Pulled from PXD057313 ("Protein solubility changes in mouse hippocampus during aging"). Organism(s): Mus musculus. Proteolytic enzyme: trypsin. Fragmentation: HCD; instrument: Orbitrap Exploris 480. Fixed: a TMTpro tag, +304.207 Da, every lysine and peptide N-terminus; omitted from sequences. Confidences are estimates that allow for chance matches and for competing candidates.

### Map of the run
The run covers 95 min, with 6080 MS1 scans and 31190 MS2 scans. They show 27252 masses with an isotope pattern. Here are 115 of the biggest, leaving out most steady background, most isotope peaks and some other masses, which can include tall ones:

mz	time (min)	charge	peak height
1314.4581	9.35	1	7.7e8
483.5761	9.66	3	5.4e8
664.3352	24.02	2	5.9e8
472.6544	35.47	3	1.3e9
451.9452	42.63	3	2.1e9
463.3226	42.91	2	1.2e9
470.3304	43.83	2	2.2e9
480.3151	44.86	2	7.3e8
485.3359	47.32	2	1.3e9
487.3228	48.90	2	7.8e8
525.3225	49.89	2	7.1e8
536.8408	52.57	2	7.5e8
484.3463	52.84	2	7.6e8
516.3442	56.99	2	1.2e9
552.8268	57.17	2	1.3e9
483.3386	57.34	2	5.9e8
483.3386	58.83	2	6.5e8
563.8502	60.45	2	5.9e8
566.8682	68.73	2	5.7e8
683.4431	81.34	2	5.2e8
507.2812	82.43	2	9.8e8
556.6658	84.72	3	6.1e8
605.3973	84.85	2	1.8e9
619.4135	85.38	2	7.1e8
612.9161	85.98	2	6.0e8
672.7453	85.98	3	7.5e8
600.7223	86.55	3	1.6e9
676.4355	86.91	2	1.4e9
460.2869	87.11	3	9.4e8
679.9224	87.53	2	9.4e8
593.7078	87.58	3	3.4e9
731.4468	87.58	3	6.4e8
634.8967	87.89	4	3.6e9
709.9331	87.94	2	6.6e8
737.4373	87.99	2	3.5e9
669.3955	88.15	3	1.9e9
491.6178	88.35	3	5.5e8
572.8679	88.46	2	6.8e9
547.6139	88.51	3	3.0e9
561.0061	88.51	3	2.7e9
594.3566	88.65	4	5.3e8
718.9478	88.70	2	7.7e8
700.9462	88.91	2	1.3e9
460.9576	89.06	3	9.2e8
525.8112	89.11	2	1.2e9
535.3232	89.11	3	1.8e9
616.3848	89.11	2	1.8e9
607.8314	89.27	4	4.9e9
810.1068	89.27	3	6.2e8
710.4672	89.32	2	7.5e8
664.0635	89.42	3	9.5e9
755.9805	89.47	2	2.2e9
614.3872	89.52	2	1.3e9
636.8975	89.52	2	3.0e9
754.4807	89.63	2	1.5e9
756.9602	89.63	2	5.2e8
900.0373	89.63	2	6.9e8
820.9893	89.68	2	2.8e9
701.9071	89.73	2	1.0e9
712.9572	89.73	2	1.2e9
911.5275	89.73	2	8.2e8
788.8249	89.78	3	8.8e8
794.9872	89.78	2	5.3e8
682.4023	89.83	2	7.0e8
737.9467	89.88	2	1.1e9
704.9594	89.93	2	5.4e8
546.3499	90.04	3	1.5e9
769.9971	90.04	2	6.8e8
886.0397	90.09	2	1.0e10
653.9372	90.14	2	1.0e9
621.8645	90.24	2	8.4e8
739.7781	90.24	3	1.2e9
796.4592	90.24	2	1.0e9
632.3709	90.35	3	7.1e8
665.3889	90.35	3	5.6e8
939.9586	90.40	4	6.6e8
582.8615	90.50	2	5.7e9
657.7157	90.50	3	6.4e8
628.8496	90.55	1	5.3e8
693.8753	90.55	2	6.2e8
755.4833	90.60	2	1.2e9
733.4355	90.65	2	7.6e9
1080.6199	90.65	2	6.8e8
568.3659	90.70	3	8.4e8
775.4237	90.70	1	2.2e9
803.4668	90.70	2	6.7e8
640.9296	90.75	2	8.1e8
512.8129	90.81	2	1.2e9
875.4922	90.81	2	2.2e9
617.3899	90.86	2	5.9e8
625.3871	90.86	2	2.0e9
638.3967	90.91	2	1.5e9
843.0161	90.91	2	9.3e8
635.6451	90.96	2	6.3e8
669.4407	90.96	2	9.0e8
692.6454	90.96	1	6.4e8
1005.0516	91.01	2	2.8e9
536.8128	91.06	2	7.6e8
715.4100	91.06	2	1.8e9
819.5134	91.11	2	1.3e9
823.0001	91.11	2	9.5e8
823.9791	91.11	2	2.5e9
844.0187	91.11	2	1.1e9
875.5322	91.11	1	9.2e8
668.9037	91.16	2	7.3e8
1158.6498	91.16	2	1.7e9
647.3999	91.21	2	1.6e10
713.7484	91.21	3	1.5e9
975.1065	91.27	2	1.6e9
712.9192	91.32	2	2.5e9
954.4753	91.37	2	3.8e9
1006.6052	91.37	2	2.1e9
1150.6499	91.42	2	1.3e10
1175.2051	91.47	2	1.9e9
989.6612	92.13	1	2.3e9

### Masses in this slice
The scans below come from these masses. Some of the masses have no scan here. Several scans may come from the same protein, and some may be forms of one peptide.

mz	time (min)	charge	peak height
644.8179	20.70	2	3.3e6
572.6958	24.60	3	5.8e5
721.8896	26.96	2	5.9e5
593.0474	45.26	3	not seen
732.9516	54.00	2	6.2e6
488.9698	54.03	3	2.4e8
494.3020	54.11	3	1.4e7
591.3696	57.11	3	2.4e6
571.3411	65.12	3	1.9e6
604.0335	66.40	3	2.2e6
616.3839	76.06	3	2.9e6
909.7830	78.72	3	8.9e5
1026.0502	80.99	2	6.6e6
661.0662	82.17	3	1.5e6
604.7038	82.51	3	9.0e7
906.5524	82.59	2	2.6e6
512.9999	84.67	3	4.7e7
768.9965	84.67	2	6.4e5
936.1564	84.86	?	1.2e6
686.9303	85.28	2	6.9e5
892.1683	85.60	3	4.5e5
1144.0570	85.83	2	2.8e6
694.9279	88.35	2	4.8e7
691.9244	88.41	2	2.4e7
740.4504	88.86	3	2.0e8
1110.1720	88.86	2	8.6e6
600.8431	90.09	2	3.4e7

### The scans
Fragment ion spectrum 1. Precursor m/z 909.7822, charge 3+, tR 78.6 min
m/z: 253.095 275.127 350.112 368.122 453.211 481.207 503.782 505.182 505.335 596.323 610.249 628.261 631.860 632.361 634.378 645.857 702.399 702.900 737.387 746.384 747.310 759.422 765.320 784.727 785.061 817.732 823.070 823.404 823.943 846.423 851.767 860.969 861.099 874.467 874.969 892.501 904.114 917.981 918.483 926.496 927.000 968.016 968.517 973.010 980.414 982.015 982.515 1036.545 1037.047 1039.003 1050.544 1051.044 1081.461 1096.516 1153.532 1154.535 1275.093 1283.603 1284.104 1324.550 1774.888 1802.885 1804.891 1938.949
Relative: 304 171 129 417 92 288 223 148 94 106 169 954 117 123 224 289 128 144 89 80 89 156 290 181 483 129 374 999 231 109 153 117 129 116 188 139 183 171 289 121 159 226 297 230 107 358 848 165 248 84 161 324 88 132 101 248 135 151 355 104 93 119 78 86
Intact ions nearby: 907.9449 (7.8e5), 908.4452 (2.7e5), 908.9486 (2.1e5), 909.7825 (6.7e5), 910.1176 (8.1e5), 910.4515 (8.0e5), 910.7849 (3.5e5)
What each peak is:
y5 628.261
y6 765.320
y8 980.414
y9 1081.461
y11 1324.550
b2 505.335
b3 634.378
b6^2 503.782
b8^2 596.323
b9^2 645.857
b10^2 702.399
b11^2 759.422
b12^2 823.943
b13^2 874.467
b14^2 917.981
b15^2 982.015
b16^2 1050.544
y5-H2O 610.249
y6-H2O 747.310
b15-H2O^2 973.010
p-NH3^3 904.114
int HDD 368.122
int HDDL 481.207
int HHDD 505.182
b10^2 iso1 702.900
b13^2 iso1 874.969
b14^2 iso1 918.483
b16^2 iso1 1051.044
Sequences that fit:
1) TVETRDGQVINETSQHHDDLE [0.99]

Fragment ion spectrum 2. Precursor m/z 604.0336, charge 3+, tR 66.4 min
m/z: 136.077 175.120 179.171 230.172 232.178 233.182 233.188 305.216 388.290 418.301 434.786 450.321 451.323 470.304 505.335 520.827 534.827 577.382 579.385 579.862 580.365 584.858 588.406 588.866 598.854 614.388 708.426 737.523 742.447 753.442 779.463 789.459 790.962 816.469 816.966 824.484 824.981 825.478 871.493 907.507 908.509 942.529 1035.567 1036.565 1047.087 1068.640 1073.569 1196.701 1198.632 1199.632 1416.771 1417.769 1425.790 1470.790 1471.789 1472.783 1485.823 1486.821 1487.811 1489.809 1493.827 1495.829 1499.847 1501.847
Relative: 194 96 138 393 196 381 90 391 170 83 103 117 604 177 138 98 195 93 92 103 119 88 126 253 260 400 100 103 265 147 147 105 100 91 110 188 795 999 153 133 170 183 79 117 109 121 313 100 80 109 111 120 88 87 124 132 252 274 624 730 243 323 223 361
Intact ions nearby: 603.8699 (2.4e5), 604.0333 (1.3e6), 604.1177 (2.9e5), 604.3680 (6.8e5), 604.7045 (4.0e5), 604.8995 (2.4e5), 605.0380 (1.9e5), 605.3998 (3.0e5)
What each peak is:
y1 451.323
y2 614.388
y3 742.447
y4 871.493
y5 942.529
y6 1073.569
b1 737.523
b2^2 434.786
b3^2 470.304
b4 1068.640
b4^2 534.827
b5 1196.701
b5^2 598.854
imm Y 136.077
whole tag 305.216
Sequences that fit:
1) KMAEQYK [0.99]

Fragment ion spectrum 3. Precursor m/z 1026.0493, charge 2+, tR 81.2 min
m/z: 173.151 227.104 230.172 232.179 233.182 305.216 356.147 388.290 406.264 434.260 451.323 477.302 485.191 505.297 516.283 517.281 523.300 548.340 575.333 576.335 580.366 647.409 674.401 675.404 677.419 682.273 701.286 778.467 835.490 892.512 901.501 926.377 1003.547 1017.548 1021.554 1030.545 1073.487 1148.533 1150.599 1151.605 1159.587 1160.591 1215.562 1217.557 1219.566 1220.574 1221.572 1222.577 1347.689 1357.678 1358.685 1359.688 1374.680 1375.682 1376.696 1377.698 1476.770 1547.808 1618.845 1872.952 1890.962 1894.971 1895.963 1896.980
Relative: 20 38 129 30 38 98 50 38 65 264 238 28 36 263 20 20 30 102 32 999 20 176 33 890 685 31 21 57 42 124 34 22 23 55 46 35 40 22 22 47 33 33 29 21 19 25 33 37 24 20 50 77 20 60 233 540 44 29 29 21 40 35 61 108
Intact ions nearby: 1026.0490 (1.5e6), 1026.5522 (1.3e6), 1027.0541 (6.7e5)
What each peak is:
y1 451.323
y2 580.366
y3 677.419
y4 778.467
y5 835.490
y6 892.512
y7 1021.554
y8 1150.599
y10 1376.696
b1 434.260
b2 505.297
b3 576.335
b4 675.404
b6 901.501
b7 1030.545
b8 1159.587
b11 1374.680
y7-H2O 1003.547
y10-H2O 1358.685
a1 406.264
a2 477.302
a3 548.340
a4 647.409
int PE 227.104
int PEE 356.147
int PEEE 485.191
whole tag 305.216
b8 iso1 1160.591
y10-H2O iso1 1359.688
Sequences that fit:
1) EAAVPEEEGGTPEK [0.99]

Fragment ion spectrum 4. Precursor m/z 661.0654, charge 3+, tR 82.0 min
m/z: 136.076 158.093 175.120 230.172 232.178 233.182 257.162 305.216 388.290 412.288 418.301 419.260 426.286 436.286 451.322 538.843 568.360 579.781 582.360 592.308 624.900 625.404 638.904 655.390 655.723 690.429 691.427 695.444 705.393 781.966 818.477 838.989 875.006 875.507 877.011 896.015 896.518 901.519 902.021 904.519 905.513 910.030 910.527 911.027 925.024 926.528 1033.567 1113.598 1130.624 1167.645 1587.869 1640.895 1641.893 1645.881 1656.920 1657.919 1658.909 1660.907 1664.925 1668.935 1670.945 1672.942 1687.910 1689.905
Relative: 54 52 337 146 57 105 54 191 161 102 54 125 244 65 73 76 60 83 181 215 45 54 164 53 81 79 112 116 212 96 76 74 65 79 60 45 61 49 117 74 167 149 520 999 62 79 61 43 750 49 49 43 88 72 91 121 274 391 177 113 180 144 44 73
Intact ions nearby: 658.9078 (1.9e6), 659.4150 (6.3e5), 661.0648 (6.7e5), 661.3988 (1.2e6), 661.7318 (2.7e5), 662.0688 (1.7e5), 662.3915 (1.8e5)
What each peak is:
y1 175.120
y6 592.308
y7 705.393
y8 818.477
y9 905.513
y10 1033.567
y11 1130.624
y12^2 781.966
b1 419.260
b2^2 426.286
b4^2 538.843
b5^2 582.360
b6^2 638.904
b7^2 695.444
y1-NH3 158.093
y2-NH3 257.162
y11-NH3 1113.598
p-NH3^3 655.390
whole tag 305.216
p-NH3^3 iso1 655.723
Sequences that fit:
1) NKPQSILGSSSVR [0.99]

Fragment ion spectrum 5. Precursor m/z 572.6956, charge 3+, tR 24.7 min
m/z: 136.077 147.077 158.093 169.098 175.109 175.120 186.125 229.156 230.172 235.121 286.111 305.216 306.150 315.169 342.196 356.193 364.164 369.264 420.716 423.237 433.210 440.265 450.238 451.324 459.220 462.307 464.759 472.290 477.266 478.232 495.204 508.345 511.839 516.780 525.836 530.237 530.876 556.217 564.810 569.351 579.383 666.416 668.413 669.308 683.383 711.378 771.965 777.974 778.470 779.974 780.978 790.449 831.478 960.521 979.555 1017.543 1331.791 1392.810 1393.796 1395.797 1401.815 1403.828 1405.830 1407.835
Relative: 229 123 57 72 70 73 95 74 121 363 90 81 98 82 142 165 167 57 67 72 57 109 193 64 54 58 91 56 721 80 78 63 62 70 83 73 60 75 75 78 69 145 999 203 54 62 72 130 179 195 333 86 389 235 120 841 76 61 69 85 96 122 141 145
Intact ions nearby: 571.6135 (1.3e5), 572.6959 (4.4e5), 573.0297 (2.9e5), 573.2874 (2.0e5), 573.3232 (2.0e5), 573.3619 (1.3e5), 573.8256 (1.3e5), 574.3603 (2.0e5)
What each peak is:
y1 451.324
y2 508.345
y3 579.383
y4 666.416
y7 979.555
b1^2 369.264
b4^2 525.836
b5^2 569.351
whole tag 305.216
Sequences that fit:
1) KANQSAGK [0.80]

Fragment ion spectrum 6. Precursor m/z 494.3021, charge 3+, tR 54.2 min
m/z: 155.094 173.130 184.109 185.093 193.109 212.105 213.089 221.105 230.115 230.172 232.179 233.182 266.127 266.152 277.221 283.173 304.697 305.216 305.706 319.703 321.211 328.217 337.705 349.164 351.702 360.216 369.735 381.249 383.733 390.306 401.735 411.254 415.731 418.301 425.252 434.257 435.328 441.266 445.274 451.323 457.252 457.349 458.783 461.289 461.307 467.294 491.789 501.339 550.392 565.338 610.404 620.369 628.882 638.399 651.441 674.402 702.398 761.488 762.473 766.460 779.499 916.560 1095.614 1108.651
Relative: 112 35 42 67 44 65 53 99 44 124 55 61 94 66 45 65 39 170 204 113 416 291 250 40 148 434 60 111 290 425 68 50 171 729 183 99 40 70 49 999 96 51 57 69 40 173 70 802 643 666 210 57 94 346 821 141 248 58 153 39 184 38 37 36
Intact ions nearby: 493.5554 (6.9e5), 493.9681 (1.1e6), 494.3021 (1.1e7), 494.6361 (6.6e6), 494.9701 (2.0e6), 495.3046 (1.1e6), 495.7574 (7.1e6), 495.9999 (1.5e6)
What each peak is:
y1 451.323
y2 550.392
y3 651.441
y4 779.499
y5 916.560
y5^2 458.783
b1 418.301
b2 565.338
b3 702.398
b3^2 351.702
b4^2 415.731
y4-H2O 761.488
y4-NH3 762.473
y4-H2O^2 381.249
b2-CH4SO 501.339
b3-CH4SO 638.399
b4-CH4SO 766.460
b5-H2O^2 457.252
a1 390.306
a3 674.402
int QT-H2O 212.105
int QT 230.115
int HQ 266.127
whole tag 305.216
Sequences that fit:
1) IM[+15.9949]HQTVK [0.99]

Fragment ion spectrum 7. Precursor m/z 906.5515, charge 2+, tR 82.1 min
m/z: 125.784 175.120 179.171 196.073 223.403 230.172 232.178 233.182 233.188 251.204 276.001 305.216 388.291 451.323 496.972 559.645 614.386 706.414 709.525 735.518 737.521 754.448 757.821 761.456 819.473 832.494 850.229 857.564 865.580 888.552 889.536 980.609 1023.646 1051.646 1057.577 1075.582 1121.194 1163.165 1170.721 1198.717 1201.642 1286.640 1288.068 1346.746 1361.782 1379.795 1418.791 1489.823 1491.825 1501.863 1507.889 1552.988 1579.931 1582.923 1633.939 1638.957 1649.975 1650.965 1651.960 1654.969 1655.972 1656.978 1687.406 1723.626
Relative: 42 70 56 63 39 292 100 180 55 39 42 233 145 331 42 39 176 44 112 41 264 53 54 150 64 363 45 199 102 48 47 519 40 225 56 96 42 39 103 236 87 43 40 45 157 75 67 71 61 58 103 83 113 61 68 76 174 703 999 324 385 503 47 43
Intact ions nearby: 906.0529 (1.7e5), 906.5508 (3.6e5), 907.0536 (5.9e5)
What each peak is:
y1 451.323
y2 614.386
y3 761.456
y4 832.494
y6 1075.582
b1 737.521
b2 865.580
b3 980.609
b4 1051.646
b5 1198.717
b6 1361.782
y6-H2O 1057.577
a1 709.525
a4 1023.646
a5 1170.721
whole tag 305.216
Sequences that fit:
1) KQDAFYK [0.99]

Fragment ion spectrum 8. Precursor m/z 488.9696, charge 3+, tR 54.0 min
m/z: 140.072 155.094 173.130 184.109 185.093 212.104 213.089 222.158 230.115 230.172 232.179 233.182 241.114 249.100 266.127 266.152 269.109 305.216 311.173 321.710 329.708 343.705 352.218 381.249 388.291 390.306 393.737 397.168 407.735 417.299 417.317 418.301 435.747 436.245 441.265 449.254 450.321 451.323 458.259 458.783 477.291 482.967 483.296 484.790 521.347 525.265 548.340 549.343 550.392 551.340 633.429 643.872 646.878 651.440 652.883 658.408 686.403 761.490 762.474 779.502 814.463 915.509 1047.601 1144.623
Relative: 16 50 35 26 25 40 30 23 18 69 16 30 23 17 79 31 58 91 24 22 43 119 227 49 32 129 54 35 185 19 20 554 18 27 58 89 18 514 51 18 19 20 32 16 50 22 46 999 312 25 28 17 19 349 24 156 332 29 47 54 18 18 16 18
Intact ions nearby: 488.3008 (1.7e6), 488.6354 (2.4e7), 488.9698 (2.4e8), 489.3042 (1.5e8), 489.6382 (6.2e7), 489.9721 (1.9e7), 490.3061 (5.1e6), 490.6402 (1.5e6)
Compared with scan 6, this peptide measures about 16.00 Da lighter. Recurring here: that scan's b1, y1, y2, y3, y4 and y5^2. Shifted by that mass, divided by the ion's charge: that scan's b2 to 549.343, b3 to 686.403, b3^2 to 343.705, b4^2 to 407.735.
What each peak is:
y1 451.323
y2 550.392
y3 651.440
y4 779.502
y5^2 458.783
y6 1047.601
b1 418.301
b2 549.343
b3 686.403
b3^2 343.705
b4 814.463
b4^2 407.735
b5 915.509
b5^2 458.259
y3-H2O 633.429
y4-H2O 761.490
y4-NH3 762.474
y4-H2O^2 381.249
b5-H2O^2 449.254
a1 390.306
a2 521.347
a3 658.408
p-H2O^3 482.967
p-NH3^3 483.296
int QT-H2O 212.104
int QT 230.115
int MH-CO 241.114
int HQ 266.127
int MH 269.109
int MHQ 397.168
whole tag 305.216
Sequences that fit:
1) IMHQTVK [0.99]

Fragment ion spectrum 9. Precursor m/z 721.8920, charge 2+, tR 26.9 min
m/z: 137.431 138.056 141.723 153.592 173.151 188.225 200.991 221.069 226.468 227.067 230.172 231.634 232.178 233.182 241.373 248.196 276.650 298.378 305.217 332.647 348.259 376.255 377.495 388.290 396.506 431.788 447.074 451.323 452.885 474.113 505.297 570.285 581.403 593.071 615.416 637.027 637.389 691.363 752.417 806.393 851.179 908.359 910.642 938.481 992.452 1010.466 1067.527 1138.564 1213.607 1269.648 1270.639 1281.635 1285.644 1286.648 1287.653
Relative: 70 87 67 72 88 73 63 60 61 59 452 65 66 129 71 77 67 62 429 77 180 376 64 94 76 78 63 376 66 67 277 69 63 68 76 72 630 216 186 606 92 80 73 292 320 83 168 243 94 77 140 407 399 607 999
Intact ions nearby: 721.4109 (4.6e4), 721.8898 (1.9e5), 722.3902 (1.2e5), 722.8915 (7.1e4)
What each peak is:
y1 451.323
y3 637.389
y4 752.417
y6 938.481
y7 1067.527
b1 376.255
b2 505.297
b4 691.363
b5 806.393
b7 992.452
a1 348.259
whole tag 305.217
Sequences that fit:
1) AEGEDGEK [0.95]

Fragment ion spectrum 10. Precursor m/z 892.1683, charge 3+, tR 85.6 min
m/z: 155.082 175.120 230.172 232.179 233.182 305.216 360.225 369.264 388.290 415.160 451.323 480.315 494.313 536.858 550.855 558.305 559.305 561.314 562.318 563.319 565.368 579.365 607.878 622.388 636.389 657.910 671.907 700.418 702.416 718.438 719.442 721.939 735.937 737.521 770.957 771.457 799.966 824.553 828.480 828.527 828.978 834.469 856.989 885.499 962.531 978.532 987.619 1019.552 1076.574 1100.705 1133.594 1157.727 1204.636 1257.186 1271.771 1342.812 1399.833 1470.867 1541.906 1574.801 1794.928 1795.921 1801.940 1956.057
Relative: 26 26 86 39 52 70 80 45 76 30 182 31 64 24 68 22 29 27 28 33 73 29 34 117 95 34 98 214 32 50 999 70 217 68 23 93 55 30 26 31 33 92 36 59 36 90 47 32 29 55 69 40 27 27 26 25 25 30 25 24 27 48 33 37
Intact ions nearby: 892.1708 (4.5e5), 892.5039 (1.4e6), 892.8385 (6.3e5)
What each peak is:
y1 451.323
y2 565.368
y3 622.388
y4 719.442
y4^2 360.225
y5 834.469
y7 962.531
y8 1019.552
y9 1076.574
y10 1133.594
y11 1204.636
y17 1574.801
b1 737.521
b1^2 369.264
b2 824.553
b3 987.619
b3^2 494.313
b4 1100.705
b4^2 550.855
b5 1157.727
b5^2 579.365
b6^2 607.878
b7 1271.771
b7^2 636.389
b8 1342.812
b8^2 671.907
b9 1399.833
b9^2 700.418
b10 1470.867
b10^2 735.937
b11 1541.906
b11^2 771.457
b12^2 799.966
b13^2 828.480
b14^2 856.989
b15^2 885.499
b17 1956.057
b17^2 978.532
y4-NH3 702.416
int PG 155.082
whole tag 305.216
b13^2 iso1 828.978
Sequences that fit:
1) KSYLGGGAGAAGGGGADPGNK [0.99]

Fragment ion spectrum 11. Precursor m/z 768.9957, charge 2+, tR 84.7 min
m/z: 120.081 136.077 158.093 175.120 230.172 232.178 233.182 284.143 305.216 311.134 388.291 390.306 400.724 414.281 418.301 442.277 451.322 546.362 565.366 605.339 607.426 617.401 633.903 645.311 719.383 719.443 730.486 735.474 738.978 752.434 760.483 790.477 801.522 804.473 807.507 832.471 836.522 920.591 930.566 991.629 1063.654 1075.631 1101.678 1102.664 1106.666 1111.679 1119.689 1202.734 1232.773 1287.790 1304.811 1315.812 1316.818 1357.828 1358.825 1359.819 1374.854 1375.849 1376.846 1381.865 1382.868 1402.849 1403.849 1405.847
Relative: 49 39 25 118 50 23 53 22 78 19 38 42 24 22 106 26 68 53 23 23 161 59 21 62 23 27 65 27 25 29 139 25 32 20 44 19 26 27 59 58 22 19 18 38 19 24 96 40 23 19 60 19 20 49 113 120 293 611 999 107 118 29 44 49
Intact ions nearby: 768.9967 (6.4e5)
What each peak is:
y1 175.120
y2 607.426
y4 807.507
y5 920.591
y6 991.629
y7 1119.689
b1 418.301
b2 546.362
b3 617.401
b4 730.486
b5 801.522
b6 930.566
y1-NH3 158.093
y3-NH3 719.443
y4-NH3 790.477
y7-H2O 1101.678
y7-NH3 1102.664
a1 390.306
p-NH3^2 760.483
whole tag 305.216
Sequences that fit:
1) LQAIAEKR [0.65]
2) LQALAEKR [0.30]
Leucine and isoleucine cannot be told apart here.

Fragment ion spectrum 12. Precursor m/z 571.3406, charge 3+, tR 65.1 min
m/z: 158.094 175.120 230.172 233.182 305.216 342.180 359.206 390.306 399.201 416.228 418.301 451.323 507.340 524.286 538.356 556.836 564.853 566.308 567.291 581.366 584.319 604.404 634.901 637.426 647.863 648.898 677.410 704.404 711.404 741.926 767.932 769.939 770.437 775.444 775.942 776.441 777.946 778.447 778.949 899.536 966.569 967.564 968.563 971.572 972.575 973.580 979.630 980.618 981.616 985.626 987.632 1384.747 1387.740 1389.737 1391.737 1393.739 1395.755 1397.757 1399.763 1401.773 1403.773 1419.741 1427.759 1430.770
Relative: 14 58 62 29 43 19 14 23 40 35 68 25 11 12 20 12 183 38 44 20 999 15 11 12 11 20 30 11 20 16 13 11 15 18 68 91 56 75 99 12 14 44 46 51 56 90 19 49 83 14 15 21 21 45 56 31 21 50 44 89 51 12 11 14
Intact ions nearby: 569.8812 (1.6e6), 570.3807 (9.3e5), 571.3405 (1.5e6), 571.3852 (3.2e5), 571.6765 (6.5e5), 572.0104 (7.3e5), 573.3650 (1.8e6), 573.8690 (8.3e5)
What each peak is:
y1 175.120
y3 359.206
y4 416.228
y6 584.319
y9^2 647.863
b1 418.301
b2 581.366
b3^2 507.340
b4^2 564.853
b6^2 648.898
b7^2 677.410
y1-NH3 158.094
y3-NH3 342.180
y4-NH3 399.201
y6-H2O 566.308
y6-NH3 567.291
a1 390.306
int YKD 711.404
whole tag 305.216
Sequences that fit:
1) LYKDPAGPSR [0.99]

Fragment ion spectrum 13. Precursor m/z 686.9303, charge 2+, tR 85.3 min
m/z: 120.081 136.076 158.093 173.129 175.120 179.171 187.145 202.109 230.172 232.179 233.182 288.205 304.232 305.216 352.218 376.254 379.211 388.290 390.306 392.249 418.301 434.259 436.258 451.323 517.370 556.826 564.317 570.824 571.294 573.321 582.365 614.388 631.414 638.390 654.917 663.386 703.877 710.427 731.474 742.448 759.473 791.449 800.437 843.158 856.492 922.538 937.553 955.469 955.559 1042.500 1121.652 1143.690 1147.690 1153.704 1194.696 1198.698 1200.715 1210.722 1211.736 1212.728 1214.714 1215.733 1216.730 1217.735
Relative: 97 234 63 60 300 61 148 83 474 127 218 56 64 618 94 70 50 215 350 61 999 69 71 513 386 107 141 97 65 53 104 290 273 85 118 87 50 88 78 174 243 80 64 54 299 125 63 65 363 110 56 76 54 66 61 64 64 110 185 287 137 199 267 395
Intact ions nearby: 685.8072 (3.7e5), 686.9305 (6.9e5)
What each peak is:
y1 451.323
y2 614.388
y4 742.448
y5 856.492
y6 955.559
b1 418.301
b2 517.370
b3 631.414
b5 759.473
b6 922.538
a1 390.306
a5 731.474
imm Y 136.076
whole tag 305.216
Sequences that fit:
1) IVNGAYK [0.55]

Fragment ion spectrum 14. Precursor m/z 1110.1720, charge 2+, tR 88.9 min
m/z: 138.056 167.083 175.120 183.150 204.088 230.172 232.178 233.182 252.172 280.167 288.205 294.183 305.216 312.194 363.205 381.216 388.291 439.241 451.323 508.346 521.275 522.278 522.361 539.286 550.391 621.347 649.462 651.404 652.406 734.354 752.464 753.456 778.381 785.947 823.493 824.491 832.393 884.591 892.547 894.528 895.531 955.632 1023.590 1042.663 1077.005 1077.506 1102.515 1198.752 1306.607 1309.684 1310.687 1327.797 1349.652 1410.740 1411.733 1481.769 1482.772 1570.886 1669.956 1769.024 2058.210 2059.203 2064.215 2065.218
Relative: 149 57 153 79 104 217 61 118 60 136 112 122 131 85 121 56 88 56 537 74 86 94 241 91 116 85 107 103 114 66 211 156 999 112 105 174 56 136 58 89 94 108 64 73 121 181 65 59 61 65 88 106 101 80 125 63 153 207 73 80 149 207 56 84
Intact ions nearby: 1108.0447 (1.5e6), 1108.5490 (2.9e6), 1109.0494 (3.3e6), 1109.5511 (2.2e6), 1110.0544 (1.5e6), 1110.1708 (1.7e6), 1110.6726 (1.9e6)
What each peak is:
y1 451.323
y2 550.391
y3 649.462
y6 892.547
b2 884.591
b3 955.632
b4 1042.663
b6 1198.752
b7 1327.797
b10 1570.886
b10^2 785.947
b11 1669.956
b12 1769.024
whole tag 305.216
Sequences that fit:
1) FKASGVEGADVVK [0.99]

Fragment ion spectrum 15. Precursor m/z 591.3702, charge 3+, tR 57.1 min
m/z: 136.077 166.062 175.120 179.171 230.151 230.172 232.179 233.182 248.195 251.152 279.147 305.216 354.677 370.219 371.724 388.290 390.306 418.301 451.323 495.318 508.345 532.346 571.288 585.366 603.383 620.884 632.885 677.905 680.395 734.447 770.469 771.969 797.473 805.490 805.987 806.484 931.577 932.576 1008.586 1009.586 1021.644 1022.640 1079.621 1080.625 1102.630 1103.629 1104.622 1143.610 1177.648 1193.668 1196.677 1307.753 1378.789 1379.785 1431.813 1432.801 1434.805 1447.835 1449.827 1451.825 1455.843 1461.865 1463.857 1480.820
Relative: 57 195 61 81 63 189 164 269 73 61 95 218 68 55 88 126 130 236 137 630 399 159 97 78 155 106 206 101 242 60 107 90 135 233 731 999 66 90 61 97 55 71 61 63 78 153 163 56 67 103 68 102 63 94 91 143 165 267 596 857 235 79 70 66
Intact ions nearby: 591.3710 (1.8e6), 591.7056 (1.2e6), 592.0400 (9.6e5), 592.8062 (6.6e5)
What each peak is:
y1 451.323
y2 508.345
y4 680.395
y6^2 585.366
y7^2 620.884
y8^2 677.905
b1 418.301
b2 532.346
b3 603.383
b7^2 632.885
a1 390.306
whole tag 305.216
Sequences that fit:
1) LNAGKGDGK [0.99]

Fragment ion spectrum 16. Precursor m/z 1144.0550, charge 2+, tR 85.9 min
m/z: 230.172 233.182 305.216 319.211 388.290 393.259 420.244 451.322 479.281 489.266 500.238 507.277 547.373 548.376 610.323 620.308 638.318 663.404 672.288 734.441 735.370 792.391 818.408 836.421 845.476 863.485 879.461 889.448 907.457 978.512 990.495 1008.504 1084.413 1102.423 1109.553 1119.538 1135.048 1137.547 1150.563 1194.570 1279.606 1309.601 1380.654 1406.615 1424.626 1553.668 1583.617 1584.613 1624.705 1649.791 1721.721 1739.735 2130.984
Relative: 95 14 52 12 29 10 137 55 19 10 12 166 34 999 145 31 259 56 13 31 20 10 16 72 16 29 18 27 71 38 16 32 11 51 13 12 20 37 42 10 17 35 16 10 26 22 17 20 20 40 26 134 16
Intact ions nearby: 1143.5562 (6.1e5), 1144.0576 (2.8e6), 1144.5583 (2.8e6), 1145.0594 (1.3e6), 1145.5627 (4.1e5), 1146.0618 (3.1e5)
What each peak is:
y1 451.322
y2 548.376
y3 663.404
y4 734.441
y5 863.485
y6 978.512
y8 1150.563
y9 1279.606
y10 1380.654
y13 1649.791
b1 420.244
b2 507.277
b3 638.318
b4 735.370
b5 836.421
b6 907.457
b7 1008.504
b8 1137.547
b9 1194.570
b10 1309.601
b11 1424.626
b12 1553.668
b13 1624.705
b14 1739.735
y5-H2O 845.476
b2-H2O 489.266
b3-H2O 620.308
b5-H2O 818.408
b6-H2O 889.448
b7-H2O 990.495
b8-H2O 1119.538
b11-H2O 1406.615
b14-H2O 1721.721
a2 479.281
a3 610.323
a6 879.461
a8 1109.553
p-H2O^2 1135.048
int PTATE 500.238
whole tag 305.216
Sequences that fit:
1) DSMPTATEGDDEADPK [0.99]

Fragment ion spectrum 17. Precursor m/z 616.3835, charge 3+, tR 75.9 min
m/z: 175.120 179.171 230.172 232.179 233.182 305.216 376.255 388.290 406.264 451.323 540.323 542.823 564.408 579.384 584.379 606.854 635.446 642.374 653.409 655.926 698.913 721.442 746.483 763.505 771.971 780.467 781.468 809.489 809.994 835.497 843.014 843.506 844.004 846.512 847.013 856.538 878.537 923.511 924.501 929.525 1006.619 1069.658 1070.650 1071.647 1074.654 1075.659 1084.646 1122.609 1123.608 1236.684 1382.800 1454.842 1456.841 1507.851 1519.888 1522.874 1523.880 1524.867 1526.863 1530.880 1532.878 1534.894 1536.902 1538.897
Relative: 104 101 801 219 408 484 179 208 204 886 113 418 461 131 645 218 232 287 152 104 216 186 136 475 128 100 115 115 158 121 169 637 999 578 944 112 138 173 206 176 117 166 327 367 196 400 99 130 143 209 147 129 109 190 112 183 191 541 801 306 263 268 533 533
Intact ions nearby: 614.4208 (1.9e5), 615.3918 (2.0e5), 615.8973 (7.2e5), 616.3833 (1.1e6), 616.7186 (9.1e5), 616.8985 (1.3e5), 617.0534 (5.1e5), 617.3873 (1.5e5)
What each peak is:
y1 451.323
y2 564.408
y3 635.446
y4 763.505
y5 878.537
y6^2 655.926
y7^2 721.442
b1 406.264
b4 1084.646
b4^2 542.823
b5^2 606.854
b6^2 642.374
b7^2 698.913
y4-NH3 746.483
whole tag 305.216
Sequences that fit:
1) TMKDQALK [0.99]

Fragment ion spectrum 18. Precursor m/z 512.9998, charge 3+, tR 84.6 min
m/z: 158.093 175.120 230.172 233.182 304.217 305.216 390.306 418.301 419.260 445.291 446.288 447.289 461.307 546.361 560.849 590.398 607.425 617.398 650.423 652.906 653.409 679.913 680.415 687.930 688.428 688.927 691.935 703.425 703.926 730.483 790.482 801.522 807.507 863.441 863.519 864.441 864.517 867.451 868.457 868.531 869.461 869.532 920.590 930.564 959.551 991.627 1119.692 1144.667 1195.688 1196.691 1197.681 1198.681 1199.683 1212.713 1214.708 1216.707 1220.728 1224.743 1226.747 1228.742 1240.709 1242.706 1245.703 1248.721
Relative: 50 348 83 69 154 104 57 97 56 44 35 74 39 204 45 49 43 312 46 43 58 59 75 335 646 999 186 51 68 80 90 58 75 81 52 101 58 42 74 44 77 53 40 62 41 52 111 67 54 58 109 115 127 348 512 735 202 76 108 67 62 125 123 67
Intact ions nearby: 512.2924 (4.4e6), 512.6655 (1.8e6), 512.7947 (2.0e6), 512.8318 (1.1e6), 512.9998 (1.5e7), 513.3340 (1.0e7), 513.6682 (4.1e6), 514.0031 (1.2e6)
What each peak is:
y1 175.120
y2 607.425
y2^2 304.217
y4 807.507
y5 920.590
y6 991.627
y7 1119.692
b1 418.301
b2 546.361
b3 617.398
b4 730.483
b5 801.522
b6 930.564
y1-NH3 158.093
y2-NH3 590.398
y4-NH3 790.482
a1 390.306
whole tag 305.216
Sequences that fit:
1) LQAIAEKR [0.65]
2) LQALAEKR [0.30]
Leucine and isoleucine cannot be told apart here.

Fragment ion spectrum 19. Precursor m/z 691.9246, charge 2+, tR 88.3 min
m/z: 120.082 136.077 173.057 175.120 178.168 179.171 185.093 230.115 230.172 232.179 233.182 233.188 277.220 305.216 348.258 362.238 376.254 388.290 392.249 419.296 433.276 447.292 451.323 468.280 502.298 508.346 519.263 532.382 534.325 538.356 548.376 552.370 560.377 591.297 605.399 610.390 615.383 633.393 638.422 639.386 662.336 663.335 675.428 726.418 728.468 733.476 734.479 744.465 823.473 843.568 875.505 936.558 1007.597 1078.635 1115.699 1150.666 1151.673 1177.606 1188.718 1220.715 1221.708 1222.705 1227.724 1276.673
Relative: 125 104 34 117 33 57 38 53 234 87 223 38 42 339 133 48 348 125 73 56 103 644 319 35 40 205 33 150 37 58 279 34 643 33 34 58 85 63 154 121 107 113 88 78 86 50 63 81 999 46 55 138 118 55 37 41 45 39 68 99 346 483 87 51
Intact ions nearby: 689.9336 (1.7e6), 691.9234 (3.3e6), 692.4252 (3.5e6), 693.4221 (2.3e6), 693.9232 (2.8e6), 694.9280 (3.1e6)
What each peak is:
y1 451.323
y2 508.346
y3 639.386
y4 726.418
y5 823.473
y6 936.558
y7 1007.597
b1 376.254
b2 447.292
b3 560.377
b5 744.465
b6 875.505
a1 348.258
a2 419.296
a3 532.382
int PS 185.093
whole tag 305.216
Sequences that fit:
1) AALPSMGK [0.99]

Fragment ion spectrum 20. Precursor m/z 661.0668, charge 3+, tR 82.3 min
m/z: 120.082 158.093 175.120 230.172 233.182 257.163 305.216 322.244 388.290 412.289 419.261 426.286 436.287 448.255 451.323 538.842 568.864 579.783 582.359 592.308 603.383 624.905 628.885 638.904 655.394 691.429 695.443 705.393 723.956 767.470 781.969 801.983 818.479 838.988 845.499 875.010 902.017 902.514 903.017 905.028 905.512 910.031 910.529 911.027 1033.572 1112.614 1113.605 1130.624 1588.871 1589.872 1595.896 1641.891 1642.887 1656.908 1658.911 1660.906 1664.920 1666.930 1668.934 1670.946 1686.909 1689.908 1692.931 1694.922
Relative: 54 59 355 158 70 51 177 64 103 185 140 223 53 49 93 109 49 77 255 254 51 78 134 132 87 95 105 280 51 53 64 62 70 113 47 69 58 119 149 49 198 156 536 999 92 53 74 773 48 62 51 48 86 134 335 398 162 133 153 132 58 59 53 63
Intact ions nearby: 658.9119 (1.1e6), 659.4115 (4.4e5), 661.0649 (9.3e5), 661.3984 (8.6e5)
Same precursor as scan 4 and at about the same time. Shared peaks include that scan's y1, y6, y7, y8, y9, y10, y11 and y12^2.
What each peak is:
y1 175.120
y4 448.255
y6 592.308
y7 705.393
y8 818.479
y9 905.512
y10 1033.572
y11 1130.624
y12^2 781.969
b1 419.261
b2^2 426.286
b4^2 538.842
b5^2 582.359
b6^2 638.904
b7^2 695.443
b8^2 723.956
b9^2 767.470
y1-NH3 158.093
y2-NH3 257.163
y11-H2O 1112.614
y11-NH3 1113.605
b10-H2O^2 801.983
b11-H2O^2 845.499
p-NH3^3 655.394
whole tag 305.216
Sequences that fit:
1) NKPQSILGSSSVR [0.99]

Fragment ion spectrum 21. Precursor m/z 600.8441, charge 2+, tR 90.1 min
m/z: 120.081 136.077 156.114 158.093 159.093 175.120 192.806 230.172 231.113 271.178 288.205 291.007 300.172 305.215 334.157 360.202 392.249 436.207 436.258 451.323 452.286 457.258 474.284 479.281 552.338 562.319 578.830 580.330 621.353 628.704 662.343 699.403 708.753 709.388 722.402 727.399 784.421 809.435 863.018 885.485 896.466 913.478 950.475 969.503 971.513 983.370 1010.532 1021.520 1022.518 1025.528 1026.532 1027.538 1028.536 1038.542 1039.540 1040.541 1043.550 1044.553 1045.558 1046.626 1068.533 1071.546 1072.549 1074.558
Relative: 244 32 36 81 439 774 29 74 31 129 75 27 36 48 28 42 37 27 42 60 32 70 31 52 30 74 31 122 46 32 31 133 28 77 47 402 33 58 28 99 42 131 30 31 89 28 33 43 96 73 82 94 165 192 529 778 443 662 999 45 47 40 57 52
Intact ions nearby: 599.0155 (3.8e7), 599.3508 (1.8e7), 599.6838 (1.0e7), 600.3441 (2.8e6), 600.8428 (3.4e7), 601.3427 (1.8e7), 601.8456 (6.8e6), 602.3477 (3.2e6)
What each peak is:
y1 175.120
y2 288.205
y3 474.284
y4 621.353
y5 722.402
y6 809.435
b1 392.249
b2 479.281
b3 580.330
b4 727.399
b5 913.478
y1-NH3 158.093
y2-NH3 271.178
y3-NH3 457.258
b3-H2O 562.319
b4-H2O 709.388
a3 552.338
a4 699.403
a5 885.485
imm F 120.081
imm W 159.093
whole tag 305.215
Sequences that fit:
1) SSTFWLR [0.99]

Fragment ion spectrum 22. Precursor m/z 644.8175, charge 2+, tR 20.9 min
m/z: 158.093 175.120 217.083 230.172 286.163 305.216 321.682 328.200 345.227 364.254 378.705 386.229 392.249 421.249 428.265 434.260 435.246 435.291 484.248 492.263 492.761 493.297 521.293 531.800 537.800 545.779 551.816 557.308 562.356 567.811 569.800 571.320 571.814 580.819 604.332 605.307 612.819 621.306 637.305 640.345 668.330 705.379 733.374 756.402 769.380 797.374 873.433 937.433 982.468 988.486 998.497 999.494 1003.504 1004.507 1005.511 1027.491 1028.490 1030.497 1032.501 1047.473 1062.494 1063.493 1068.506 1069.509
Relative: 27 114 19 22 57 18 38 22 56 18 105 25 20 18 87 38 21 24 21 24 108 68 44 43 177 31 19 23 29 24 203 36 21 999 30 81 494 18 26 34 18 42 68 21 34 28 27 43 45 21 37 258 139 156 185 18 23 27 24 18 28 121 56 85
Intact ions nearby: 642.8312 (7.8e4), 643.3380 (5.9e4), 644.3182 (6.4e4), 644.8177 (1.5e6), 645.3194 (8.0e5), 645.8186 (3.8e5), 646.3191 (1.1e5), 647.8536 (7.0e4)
What each peak is:
y1 175.120
y3 345.227
y4 492.263
y5 621.306
b1 392.249
b2 521.293
b3 668.330
b4 797.374
y1-NH3 158.093
y3-NH3 328.200
y4-CH4SO 428.265
y5-CH4SO 557.308
b3-CH4SO 604.332
b4-CH4SO 733.374
b6-CH4SO 937.433
a1 364.254
a2 493.297
a4 769.380
p-CH4SO^2 612.819
whole tag 305.216
Sequences that fit:
1) SEM[+15.9949]EM[+15.9949]GLR [0.90]

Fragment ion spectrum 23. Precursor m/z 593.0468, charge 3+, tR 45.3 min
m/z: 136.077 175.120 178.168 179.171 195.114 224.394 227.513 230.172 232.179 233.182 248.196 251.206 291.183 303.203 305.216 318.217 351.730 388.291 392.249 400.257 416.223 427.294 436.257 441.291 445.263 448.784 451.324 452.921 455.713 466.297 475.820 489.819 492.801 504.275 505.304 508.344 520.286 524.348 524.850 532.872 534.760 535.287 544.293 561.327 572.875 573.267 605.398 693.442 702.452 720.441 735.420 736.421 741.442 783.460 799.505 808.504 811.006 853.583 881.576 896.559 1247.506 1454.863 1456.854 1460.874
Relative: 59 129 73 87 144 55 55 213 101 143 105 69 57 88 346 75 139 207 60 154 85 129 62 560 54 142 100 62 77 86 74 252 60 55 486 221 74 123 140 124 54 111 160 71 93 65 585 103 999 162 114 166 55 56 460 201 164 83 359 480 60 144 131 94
What each peak is:
y1 451.324
y2 508.344
y3 605.398
y3^2 303.203
y4 702.452
y4^2 351.730
y5 799.505
y5^2 400.257
y6 896.559
y6^2 448.784
y8^2 693.442
b1 392.249
b3 881.576
b3^2 441.291
b4^2 489.819
a3 853.583
int PP 195.114
whole tag 305.216
Sequences that fit:
1) SGKPPPPGK [0.99]

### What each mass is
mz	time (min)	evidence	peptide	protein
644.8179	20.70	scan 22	SEM[+15.9949]EM[+15.9949]GLR	Hk1
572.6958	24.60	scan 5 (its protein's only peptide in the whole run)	KANQSAGK (uncertain)	Thumpd3, if the peptide is right (rests on one peptide)
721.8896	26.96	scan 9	AEGEDGEK	Ryr2
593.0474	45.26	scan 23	SGKPPPPGK	Cbx4
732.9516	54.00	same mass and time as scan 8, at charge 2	IMHQTVK	Hk1
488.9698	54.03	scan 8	IMHQTVK	Hk1
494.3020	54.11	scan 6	IM[+15.9949]HQTVK	Hk1
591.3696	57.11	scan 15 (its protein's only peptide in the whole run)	LNAGKGDGK	Sipa1l1 (rests on one peptide)
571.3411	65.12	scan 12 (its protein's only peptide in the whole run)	LYKDPAGPSR	Hectd3 (rests on one peptide)
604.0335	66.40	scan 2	KMAEQYK	Myh11
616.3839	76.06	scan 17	TMKDQALK	Syt1
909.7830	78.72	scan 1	TVETRDGQVINETSQHHDDLE	Vim
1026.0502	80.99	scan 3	EAAVPEEEGGTPEK	Ryr2
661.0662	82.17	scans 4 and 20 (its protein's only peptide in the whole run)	NKPQSILGSSSVR	Arhgef28 (rests on one peptide)
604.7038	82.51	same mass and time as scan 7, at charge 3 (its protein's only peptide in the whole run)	KQDAFYK	Chchd3 (rests on one peptide)
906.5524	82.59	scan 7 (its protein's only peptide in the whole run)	KQDAFYK	Chchd3 (rests on one peptide)
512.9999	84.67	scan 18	LQAIAEKR (I or L uncertain)	Palm (or a close relative)
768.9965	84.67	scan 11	LQAIAEKR (I or L uncertain)	Palm (or a close relative)
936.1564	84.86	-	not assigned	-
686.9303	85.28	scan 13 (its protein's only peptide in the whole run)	IVNGAYK (uncertain)	Ranbp10, if the peptide is right (rests on one peptide)
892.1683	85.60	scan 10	KSYLGGGAGAAGGGGADPGNK	Yy1
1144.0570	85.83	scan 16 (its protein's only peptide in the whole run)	DSMPTATEGDDEADPK	Eefsec (rests on one peptide)
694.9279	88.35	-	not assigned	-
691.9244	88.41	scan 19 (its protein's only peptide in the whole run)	AALPSMGK	Iap (rests on one peptide)
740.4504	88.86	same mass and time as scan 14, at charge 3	FKASGVEGADVVK	Hk1
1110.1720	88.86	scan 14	FKASGVEGADVVK	Hk1
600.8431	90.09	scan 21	SSTFWLR	Rhot1

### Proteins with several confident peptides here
- Scans 3 and 9: 2 peptides of Ryanodine receptor 2 (Ryr2, E9Q401). These scans cover residues 1854-1867 and 4440-4447 of its 4966 residues.
- Scans 6, 8, 14 and 22: 3 peptides of Hexokinase-1 (Hk1, P17710). These scans cover residues 231-243, 549-556 and 930-936 of its 974 residues.